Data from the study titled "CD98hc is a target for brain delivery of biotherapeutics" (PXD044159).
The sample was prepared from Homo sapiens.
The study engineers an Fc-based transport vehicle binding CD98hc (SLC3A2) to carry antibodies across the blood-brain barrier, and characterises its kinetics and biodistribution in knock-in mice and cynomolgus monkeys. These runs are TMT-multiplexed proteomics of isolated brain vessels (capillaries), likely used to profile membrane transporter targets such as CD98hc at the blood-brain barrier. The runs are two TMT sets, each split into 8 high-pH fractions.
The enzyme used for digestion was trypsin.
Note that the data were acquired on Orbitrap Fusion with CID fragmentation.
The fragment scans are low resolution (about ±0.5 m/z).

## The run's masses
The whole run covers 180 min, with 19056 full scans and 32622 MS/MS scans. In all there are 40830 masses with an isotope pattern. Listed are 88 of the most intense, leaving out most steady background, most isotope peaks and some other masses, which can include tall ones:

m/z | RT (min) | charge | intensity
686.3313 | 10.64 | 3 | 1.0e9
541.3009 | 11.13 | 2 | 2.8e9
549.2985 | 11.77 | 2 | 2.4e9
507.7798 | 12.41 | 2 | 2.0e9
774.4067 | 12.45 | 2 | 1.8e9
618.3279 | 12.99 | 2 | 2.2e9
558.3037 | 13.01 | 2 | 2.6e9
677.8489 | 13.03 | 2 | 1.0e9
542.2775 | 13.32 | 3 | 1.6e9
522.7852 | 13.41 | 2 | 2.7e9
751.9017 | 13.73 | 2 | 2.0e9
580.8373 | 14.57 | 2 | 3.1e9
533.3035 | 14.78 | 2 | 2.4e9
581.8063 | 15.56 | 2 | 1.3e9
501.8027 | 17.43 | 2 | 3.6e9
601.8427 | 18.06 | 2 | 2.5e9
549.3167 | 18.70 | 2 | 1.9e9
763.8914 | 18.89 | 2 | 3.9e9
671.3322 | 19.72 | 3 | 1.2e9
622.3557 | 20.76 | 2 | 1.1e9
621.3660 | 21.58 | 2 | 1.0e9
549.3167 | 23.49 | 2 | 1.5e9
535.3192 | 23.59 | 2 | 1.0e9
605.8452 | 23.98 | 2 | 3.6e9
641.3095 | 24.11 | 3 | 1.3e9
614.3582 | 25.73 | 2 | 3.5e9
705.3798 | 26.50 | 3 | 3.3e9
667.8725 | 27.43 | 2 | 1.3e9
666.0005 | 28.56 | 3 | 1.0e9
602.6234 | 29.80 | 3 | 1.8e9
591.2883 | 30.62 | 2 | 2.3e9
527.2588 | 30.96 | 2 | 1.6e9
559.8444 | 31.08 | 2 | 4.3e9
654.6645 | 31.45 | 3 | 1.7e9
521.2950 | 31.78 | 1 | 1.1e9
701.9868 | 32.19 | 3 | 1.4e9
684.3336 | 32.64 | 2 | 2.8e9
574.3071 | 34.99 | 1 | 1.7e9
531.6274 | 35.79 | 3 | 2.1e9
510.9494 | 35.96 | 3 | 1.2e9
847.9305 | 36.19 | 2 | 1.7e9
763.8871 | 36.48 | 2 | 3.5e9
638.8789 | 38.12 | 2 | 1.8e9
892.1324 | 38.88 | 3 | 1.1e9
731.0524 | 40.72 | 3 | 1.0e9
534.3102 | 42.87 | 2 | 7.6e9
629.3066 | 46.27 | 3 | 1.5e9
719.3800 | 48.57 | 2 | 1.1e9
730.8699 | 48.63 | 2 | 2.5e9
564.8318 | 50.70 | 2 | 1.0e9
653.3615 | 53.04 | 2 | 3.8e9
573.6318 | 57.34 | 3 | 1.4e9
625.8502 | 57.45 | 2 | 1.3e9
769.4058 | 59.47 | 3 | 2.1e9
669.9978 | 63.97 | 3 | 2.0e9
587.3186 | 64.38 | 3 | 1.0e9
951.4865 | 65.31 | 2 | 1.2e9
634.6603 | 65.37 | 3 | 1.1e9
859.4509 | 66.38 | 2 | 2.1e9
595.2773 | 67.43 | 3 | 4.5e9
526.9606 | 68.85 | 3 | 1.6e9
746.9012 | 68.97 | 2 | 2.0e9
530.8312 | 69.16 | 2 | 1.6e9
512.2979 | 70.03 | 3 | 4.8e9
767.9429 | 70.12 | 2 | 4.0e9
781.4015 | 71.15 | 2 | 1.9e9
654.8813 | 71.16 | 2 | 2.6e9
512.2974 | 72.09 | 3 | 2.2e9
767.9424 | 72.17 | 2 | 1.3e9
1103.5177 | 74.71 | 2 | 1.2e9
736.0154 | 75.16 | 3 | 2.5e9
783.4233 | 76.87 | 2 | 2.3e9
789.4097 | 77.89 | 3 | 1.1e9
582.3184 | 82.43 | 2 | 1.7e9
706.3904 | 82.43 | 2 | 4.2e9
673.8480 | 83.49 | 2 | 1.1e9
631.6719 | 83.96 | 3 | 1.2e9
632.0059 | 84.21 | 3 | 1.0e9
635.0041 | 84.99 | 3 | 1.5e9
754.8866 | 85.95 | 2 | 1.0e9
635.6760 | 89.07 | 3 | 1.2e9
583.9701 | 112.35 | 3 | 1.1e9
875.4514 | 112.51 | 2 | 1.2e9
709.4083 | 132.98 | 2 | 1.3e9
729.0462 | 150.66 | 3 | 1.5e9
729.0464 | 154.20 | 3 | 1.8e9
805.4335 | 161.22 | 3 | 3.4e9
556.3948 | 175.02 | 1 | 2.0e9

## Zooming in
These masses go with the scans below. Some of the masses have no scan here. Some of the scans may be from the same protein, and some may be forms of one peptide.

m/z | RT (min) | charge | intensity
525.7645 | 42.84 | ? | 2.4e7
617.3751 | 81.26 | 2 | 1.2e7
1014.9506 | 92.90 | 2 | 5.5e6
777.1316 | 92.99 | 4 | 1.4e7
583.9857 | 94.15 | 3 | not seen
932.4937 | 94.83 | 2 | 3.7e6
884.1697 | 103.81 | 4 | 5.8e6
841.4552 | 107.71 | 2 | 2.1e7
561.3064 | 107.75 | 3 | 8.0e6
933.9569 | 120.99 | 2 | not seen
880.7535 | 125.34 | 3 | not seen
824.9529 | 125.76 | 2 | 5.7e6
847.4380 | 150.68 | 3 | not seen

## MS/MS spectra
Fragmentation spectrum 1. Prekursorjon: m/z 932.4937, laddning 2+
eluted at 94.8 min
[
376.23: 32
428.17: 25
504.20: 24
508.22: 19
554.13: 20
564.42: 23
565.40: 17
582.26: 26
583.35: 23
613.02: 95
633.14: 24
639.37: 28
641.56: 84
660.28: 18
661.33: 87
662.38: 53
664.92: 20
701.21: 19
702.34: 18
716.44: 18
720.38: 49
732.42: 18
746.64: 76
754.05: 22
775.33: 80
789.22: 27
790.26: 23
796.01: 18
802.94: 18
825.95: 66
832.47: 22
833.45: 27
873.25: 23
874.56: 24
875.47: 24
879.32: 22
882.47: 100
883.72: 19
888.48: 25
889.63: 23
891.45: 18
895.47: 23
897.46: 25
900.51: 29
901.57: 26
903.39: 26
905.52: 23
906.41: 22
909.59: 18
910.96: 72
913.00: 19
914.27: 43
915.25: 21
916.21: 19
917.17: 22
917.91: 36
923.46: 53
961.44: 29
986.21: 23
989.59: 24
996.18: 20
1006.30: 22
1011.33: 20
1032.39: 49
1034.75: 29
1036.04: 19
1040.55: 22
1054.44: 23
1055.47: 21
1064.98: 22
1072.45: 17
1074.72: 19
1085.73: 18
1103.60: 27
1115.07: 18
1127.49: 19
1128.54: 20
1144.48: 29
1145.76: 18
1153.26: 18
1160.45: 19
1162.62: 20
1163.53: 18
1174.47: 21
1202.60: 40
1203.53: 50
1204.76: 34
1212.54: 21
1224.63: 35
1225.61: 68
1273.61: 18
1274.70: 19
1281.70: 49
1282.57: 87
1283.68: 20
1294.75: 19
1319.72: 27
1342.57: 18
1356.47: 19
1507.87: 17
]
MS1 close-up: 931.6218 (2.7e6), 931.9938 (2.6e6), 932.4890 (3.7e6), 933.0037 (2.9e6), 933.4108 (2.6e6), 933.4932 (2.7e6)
Ion assignments: y1 (376.23), b4-H2O (428.17), y2 (504.20), b6 (660.28), y4 (720.38), y13++ (796.01), b8 (832.47), y5 (833.45), b9 (903.39), p-H2O++ (923.46), y6 (961.44), y7 (1032.39), y8 (1103.60), b11-NH3 (1127.49), b11 (1144.48), y10 (1319.72), b13-H2O (1342.57)
Peptide: SWTAVDTAAQISEQK(+229.16)
Certainty: fairly confident
From: HLA class I histocompatibility antigen, alpha chain E (HLA-E, P13747)

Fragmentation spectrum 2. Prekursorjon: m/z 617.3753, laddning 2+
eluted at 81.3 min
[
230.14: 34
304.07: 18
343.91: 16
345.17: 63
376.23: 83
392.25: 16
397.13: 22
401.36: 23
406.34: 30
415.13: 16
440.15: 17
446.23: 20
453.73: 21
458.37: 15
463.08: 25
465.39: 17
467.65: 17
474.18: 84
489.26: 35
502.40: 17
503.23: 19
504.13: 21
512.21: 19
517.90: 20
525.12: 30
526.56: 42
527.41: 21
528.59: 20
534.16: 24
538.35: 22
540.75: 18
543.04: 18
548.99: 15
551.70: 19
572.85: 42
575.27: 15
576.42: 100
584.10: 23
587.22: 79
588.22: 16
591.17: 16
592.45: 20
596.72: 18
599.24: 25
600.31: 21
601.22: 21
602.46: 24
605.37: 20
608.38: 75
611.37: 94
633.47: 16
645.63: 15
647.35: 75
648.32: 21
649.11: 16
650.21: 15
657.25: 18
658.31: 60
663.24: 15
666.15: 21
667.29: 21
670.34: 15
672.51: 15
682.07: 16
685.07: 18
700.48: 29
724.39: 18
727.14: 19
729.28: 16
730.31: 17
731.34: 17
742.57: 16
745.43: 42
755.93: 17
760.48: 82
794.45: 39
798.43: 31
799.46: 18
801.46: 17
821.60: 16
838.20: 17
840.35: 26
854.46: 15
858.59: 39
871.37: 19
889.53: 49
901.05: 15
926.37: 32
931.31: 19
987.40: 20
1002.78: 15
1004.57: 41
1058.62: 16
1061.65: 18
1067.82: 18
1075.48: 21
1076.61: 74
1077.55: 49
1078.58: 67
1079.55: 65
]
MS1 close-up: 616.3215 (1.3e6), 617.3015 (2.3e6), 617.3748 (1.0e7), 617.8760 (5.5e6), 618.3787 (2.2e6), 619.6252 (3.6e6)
Ion assignments: b1 (345.17), y1 (376.23), a2 (446.23), b2 (474.18), y2 (489.26), y3 (576.42), b3 (587.22), b3 13C (588.22), p-H2O++ (608.38), y4 (647.35), y4 13C (648.32), b4 (658.31), b5 (745.43), y5 (760.48), y6 (889.53)
Peptide: (+229.16)-DELASLK(+229.16)
Certainty: confident
From: Liprin-beta-1 (PPFIBP1, Q86W92)

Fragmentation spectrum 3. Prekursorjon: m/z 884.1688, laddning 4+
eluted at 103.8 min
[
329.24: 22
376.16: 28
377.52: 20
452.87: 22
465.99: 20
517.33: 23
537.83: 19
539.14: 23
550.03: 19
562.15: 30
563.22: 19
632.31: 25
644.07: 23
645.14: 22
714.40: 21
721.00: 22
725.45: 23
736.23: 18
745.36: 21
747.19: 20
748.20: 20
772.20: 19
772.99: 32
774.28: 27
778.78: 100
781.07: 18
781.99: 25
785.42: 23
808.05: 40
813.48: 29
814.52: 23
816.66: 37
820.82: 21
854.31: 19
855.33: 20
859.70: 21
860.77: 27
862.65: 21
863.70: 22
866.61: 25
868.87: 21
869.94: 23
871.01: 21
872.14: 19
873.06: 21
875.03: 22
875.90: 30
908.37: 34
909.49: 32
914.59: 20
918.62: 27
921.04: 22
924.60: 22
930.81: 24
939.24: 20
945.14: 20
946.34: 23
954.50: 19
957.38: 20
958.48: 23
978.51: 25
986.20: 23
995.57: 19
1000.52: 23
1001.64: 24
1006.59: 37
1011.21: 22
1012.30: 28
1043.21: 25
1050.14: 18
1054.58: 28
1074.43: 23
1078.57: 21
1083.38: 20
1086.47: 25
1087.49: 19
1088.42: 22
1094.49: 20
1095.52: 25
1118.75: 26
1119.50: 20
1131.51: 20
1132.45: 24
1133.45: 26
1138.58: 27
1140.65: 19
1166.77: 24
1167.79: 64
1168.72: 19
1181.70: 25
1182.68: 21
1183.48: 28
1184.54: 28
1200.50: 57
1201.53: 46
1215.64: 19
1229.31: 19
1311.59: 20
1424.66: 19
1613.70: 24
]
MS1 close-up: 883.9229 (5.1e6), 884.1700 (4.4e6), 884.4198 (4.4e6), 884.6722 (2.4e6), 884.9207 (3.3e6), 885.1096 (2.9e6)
Ion assignments: b1 (329.24), y4 (517.33), y5 (632.31), y6 (745.36), y19+++ (778.78), y20+++ (816.66), b21+++ (875.90), y7 (908.37), b7 (957.38), b24+++ or y25+++ (1006.59), b8 (1086.47), b8 13C (1087.49), y8 (1094.49), y18++ (1118.75), y9 (1181.70), y9 13C (1182.68), b9 (1200.50), b9 13C (1201.53), y11 (1424.66)
Peptide: (+229.16)-VGEEQGQENPPDHDPIHDQSWYLDQTLR selected as M+1
Certainty: fairly confident
From: Lysine-specific demethylase 3B (KDM3B, Q7LBC6)

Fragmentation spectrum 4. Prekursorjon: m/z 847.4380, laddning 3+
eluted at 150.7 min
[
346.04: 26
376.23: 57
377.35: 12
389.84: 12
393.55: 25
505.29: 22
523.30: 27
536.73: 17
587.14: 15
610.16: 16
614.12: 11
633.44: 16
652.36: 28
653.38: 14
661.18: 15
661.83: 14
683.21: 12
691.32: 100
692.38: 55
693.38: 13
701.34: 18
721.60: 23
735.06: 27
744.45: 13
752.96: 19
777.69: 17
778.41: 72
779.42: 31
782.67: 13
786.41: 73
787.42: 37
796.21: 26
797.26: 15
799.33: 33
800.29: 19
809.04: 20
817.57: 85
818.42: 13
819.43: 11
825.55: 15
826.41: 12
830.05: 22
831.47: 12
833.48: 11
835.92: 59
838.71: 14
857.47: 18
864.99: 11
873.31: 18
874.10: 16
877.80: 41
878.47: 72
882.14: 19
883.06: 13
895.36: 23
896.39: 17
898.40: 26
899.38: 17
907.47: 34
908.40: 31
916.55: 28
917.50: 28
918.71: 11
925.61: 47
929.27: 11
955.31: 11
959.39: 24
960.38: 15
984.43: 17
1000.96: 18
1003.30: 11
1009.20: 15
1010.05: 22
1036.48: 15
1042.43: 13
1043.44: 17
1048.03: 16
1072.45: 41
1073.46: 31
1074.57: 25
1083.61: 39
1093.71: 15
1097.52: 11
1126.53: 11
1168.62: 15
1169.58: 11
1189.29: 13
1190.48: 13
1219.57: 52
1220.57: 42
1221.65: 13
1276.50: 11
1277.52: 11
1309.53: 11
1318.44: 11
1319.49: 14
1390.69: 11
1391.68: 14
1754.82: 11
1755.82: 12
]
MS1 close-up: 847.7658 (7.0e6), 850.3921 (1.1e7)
Ion assignments: y1 (376.23), y1 13C (377.35), y5++ (389.84), y2-H2O (505.29), y2 (523.30), y4 (691.32), y4 13C (692.38), b4 (701.34), y11++ (735.06), b11++ (752.96), y5 (778.41), y5 13C (779.42), b12++ (817.57), b13++ (882.14), y6 (907.47), b14-H2O++ (916.55), b14++ (925.61), b6 (959.39), b6 13C (960.38), y7 (1036.48), b7 (1072.45), b7 13C (1073.46), b8 (1219.57), b8 13C (1220.57), b10 (1390.69)
Peptide: (+229.16)-QTLEEELFGNNEESPAFK(+229.16)
Certainty: confident
From: Rap1 GTPase-activating protein 2 (RAP1GAP2, Q684P5)

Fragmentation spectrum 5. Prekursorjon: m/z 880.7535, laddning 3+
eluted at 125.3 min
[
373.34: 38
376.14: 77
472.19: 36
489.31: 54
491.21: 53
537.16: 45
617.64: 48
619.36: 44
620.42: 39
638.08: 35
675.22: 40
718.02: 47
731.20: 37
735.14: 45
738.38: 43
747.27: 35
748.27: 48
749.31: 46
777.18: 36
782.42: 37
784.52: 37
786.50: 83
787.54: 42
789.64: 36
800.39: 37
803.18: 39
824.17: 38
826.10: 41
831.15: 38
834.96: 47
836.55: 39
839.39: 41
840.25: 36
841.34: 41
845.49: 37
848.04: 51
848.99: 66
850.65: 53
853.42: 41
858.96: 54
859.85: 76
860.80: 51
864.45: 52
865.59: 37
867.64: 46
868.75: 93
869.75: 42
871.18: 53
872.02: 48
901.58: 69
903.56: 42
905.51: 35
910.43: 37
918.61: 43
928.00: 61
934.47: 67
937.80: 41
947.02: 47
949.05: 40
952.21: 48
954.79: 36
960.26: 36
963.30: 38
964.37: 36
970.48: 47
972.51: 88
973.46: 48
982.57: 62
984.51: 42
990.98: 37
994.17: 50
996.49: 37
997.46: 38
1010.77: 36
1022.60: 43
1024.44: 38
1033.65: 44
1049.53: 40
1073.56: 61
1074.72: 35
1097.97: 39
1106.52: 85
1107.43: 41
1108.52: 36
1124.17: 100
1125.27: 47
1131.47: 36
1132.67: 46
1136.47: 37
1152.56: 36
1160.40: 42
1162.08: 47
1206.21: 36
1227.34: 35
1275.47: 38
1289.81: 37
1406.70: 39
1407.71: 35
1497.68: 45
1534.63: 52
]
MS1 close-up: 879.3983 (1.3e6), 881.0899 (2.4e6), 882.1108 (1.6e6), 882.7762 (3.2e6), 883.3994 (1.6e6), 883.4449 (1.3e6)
Ion assignments: y1 (376.14), y2 (491.21), y3 (619.36), y4 (748.27), y12++ (784.52), b5 (786.50), b5 13C (787.54), y13++ (834.96), y14++ (928.00), y6 (934.47), b15++ (947.02), b6 (972.51), b6 13C (973.46), y15++ (984.51), y7 (1049.53), b7 (1073.56), b7 13C (1074.72), y8 (1106.52), y8 13C (1107.43), b10 (1406.70), b10 13C (1407.71), b11 (1534.63)
Peptide: (+229.16)-DNLTLWTSDMQGDGEEQN(+0.98)K(+229.16)
Certainty: fairly confident
From: 14-3-3 protein epsilon (YWHAE, P62258)

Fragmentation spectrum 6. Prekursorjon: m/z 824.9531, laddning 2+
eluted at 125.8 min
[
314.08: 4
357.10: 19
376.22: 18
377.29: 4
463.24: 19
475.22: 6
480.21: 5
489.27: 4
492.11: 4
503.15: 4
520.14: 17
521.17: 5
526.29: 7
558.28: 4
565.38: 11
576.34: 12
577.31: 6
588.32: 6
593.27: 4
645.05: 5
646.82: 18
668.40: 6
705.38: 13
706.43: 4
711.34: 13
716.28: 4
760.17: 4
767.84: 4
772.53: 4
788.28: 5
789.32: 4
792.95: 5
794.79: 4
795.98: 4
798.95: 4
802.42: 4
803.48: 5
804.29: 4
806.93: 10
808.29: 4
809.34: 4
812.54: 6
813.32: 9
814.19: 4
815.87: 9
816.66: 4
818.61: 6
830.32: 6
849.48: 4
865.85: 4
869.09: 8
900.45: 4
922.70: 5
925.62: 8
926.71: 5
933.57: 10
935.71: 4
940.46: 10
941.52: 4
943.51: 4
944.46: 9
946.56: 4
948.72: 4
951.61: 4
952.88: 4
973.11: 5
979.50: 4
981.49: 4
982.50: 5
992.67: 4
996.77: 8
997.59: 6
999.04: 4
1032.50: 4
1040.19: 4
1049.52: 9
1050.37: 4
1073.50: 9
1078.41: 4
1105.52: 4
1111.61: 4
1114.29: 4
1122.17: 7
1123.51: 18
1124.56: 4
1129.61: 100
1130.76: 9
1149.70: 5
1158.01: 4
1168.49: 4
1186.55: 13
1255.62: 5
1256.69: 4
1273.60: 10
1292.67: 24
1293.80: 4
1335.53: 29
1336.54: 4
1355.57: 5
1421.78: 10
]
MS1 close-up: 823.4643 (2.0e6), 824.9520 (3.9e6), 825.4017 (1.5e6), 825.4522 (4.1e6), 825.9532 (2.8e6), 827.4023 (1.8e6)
Ion assignments: b3 (357.10), y1 (376.22), y1 13C (377.29), y2 (463.24), a4 (492.11), b4-NH3 (503.15), b4 (520.14), b4 13C (521.17), y3-H2O (558.28), y8++ (565.38), y3 (576.34), y3 13C (577.31), y9++ (646.82), y4 (705.38), y4 13C (706.43), y10++ (711.34), b6 (716.28), b7-H2O (813.32), b7-H2O 13C (814.19), p-H2O++ (815.87), y5 (818.61), y6 (933.57), b8 (944.46), y7 (1032.50), b9 (1073.50), y8-H2O (1111.61), y8 (1129.61), y8 13C (1130.76), b10-H2O (1168.49), b10 (1186.55), b11-H2O (1255.62), b11 (1273.60), y9 (1292.67), y9 13C (1293.80), y10 (1421.78)
Peptide: NIEYPVDLEISK(+229.16)
Certainty: confident
From: Ubiquitin carboxyl-terminal hydrolase 10 (USP10, Q14694)

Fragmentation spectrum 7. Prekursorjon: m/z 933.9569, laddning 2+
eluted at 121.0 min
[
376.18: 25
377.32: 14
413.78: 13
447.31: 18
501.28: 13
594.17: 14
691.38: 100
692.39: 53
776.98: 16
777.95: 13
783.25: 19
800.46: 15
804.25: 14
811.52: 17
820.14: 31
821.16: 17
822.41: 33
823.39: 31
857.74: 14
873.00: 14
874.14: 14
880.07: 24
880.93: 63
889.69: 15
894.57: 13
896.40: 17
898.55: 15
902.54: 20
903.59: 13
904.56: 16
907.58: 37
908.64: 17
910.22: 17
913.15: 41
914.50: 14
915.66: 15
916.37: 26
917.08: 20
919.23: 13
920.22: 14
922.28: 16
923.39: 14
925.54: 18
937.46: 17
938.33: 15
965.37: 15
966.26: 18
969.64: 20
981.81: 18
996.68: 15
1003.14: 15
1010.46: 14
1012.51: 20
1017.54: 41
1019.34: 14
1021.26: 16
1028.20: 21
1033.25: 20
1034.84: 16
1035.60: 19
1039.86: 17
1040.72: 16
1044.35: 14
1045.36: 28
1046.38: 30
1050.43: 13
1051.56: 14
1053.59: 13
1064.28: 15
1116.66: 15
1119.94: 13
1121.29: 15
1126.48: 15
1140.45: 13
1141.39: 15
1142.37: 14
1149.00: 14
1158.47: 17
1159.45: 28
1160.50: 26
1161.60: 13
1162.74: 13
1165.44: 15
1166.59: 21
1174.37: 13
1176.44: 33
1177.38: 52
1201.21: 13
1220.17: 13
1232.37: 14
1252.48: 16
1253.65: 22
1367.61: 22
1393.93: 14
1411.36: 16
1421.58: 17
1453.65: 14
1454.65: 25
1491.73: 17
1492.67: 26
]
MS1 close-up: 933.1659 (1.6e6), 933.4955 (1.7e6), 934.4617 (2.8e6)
Ion assignments: y1 (376.18), y2 (447.31), b5 (501.28), y4 (691.38), y4 13C (692.39), y13++ (820.14), y5 (822.41), y6 (937.46), b10 (1045.36), y7 (1050.43), b11-NH3 (1159.45), y8 (1165.44), b11 (1176.44), y9 (1252.48), y11 (1453.65)
Peptide: DLGQSNSDLDMPFAK(+229.16)
Certainty: confident
From: Liprin-beta-1 (PPFIBP1, Q86W92)

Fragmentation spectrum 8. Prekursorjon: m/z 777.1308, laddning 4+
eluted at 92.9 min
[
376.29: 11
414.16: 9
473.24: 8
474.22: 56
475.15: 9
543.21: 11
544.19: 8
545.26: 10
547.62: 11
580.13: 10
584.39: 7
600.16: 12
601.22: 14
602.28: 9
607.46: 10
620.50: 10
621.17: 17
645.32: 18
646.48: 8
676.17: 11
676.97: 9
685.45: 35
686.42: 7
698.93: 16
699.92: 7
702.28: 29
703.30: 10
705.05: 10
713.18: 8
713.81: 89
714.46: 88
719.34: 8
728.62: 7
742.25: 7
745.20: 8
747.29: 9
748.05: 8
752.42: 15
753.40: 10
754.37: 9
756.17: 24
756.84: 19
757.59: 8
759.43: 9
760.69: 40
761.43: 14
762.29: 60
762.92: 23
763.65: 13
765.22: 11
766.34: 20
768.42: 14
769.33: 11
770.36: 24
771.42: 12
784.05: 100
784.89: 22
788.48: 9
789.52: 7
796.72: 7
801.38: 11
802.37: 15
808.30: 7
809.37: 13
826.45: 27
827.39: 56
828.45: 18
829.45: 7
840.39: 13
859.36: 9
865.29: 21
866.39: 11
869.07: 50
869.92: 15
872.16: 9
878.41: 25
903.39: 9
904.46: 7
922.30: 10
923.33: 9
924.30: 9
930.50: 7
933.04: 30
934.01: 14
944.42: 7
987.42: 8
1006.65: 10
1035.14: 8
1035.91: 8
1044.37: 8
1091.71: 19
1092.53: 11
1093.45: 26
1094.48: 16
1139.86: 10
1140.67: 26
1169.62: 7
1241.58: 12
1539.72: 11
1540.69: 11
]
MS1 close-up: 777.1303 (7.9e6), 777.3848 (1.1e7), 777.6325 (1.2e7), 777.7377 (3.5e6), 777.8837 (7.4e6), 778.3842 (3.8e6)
Ion assignments: none
Peptide: none found

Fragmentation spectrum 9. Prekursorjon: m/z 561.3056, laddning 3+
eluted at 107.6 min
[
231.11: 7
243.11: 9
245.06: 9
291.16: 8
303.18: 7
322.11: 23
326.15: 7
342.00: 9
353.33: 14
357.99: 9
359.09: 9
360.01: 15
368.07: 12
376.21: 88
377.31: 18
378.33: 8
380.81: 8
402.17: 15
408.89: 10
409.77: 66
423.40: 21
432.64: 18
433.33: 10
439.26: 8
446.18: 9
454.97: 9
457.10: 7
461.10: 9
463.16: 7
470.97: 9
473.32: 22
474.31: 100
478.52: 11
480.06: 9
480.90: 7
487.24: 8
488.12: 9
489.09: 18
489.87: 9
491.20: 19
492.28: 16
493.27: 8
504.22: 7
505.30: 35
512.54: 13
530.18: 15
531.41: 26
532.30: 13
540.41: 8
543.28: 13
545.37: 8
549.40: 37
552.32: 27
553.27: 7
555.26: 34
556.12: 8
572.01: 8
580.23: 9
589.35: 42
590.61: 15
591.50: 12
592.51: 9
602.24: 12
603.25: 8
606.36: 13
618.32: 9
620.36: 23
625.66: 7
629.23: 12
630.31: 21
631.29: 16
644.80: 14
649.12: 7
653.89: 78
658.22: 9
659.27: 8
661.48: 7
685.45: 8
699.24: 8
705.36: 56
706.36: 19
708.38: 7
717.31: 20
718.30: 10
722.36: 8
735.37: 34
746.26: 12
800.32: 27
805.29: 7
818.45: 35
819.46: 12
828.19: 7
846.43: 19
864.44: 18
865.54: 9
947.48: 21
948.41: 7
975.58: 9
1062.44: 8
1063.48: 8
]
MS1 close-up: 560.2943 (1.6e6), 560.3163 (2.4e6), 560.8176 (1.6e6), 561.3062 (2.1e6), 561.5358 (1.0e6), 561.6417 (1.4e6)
Ion assignments: y1 (376.21), y1 13C (377.31), b5++ (409.77), y5++ (432.64), b6++ (474.31), y2-H2O (487.24), y2 (505.30), p-H2O+++ (555.26), b8++ (589.35), b3 (606.36), y3 (620.36), b4 (705.36), b4 13C (706.36), y4-H2O (717.31), y4 (735.37), b5 (818.45), b5 13C (819.46), y5 (864.44), y5 13C (865.54), b6 (947.48), b6 13C (948.41), b7 (1062.44)
Peptide: (+229.16)-FTQVLEDDEK(+229.16)
Certainty: confident
From: Sister chromatid cohesion protein PDS5 homolog B (PDS5B, Q9NTI5)

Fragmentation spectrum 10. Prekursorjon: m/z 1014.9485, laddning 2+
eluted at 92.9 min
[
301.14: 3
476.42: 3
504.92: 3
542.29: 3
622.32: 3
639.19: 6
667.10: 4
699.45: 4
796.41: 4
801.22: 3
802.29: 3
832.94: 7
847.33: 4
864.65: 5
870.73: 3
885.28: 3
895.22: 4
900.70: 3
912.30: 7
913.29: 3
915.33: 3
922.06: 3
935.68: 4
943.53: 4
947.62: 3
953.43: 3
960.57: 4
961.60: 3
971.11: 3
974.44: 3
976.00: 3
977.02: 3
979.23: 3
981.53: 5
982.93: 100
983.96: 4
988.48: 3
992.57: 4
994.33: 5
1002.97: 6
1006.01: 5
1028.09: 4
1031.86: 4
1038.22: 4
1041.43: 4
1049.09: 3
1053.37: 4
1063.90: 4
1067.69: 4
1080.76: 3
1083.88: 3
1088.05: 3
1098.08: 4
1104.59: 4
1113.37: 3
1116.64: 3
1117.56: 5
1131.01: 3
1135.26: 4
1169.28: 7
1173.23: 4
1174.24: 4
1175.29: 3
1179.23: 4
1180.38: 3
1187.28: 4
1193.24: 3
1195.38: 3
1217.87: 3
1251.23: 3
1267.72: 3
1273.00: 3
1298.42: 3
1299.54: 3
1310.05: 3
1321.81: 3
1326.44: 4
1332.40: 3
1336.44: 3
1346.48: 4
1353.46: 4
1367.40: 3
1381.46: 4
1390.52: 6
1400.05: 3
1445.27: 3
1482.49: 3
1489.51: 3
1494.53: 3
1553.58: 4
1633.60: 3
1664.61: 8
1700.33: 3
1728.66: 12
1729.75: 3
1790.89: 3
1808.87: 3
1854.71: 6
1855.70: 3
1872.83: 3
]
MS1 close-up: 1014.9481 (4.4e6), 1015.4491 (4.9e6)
Ion assignments: b1 (301.14), y4 (639.19), y7 (912.30), y7 13C (913.29), b6 (988.48), y8 (1041.43), b7 (1117.56), y10 (1298.42), y10 13C (1299.54), b10 (1390.52), b11 (1553.58), y13 (1728.66), y13 13C (1729.75), b13 (1854.71), b13 13C (1855.70)
Peptide: (+229.16)-APWM(+15.99)EQEGSEYWDR
Certainty: confident
From: HLA class I histocompatibility antigen, alpha chain E (HLA-E, P13747)

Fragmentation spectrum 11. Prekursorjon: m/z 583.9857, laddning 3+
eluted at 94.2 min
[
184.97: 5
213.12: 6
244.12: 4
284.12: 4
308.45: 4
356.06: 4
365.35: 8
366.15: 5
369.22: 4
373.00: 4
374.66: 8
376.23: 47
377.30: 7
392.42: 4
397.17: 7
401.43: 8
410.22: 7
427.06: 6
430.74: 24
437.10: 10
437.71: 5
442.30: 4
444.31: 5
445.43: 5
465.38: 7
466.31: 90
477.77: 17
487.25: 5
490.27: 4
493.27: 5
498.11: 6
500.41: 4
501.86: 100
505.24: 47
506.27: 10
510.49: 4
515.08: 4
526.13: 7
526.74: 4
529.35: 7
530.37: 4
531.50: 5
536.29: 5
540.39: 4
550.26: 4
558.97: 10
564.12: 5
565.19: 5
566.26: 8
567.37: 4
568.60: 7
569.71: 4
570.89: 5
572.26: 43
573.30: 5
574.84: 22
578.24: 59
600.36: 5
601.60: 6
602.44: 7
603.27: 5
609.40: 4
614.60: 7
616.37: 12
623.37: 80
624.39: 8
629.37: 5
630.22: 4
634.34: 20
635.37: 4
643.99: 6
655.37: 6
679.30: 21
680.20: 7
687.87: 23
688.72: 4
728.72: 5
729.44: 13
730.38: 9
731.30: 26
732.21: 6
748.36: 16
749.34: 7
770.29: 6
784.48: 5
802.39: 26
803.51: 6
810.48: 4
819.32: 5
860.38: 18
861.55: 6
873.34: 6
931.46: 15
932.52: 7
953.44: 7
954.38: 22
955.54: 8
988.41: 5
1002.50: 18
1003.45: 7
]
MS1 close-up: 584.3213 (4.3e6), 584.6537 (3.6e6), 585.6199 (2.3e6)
Ion assignments: y1 (376.23), y1 13C (377.30), b6++ (430.74), b7++ (466.31), y2-H2O (487.25), b8++ (501.86), y2 (505.24), y2 13C (506.27), b3 (529.35), b9++ or y8-H2O++ (558.97), p-H2O+++ (578.24), b4 (616.37), b10++ (623.37), y3 (634.34), y3 13C (635.37), b11-H2O++ or b11-NH3++ (679.30), b11++ (687.87), b5 (729.44), y4-NH3 (731.30), y4-NH3 13C (732.21), y4 (748.36), y4 13C (749.34), y5-NH3 (802.39), y5-NH3 13C (803.51), y5 (819.32), b6 (860.38), b6 13C (861.55), b7 (931.46), b7 13C (932.52), b8 (1002.50)
Peptide: (+229.16)-AVESLMAANEEK(+229.16)
Certainty: confident
From: Liprin-beta-1 (PPFIBP1, Q86W92)

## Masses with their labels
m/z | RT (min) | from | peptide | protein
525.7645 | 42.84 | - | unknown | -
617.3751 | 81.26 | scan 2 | (+229.16)-DELASLK(+229.16) | PPFIBP1
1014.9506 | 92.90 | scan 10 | (+229.16)-APWM(+15.99)EQEGSEYWDR | HLA-E
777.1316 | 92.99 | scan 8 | unknown | -
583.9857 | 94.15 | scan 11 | (+229.16)-AVESLMAANEEK(+229.16) | PPFIBP1
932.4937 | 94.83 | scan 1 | SWTAVDTAAQISEQK(+229.16) | HLA-E
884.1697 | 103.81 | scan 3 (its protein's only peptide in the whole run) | (+229.16)-VGEEQGQENPPDHDPIHDQSWYLDQTLR selected as M+1 | KDM3B (rests on one peptide)
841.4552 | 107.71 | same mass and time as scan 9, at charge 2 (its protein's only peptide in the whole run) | (+229.16)-FTQVLEDDEK(+229.16) | PDS5B (rests on one peptide)
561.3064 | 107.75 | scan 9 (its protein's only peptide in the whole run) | (+229.16)-FTQVLEDDEK(+229.16) | PDS5B (rests on one peptide)
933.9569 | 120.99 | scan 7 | DLGQSNSDLDMPFAK(+229.16) | PPFIBP1
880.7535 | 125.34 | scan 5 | (+229.16)-DNLTLWTSDMQGDGEEQN(+0.98)K(+229.16) | YWHAE
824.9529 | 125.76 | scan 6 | NIEYPVDLEISK(+229.16) | USP10
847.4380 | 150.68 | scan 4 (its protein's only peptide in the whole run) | (+229.16)-QTLEEELFGNNEESPAFK(+229.16) | RAP1GAP2 (rests on one peptide)

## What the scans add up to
- Scans 1 and 10: 2 peptides of HLA class I histocompatibility antigen, alpha chain E (HLA-E, P13747). These scans cover residues 70-83 and 153-167 of its 358 residues.
- Scans 2, 7 and 11: 3 peptides of Liprin-beta-1 (PPFIBP1, Q86W92). These scans cover residues 264-270, 311-322 and 632-646 of its 1011 residues.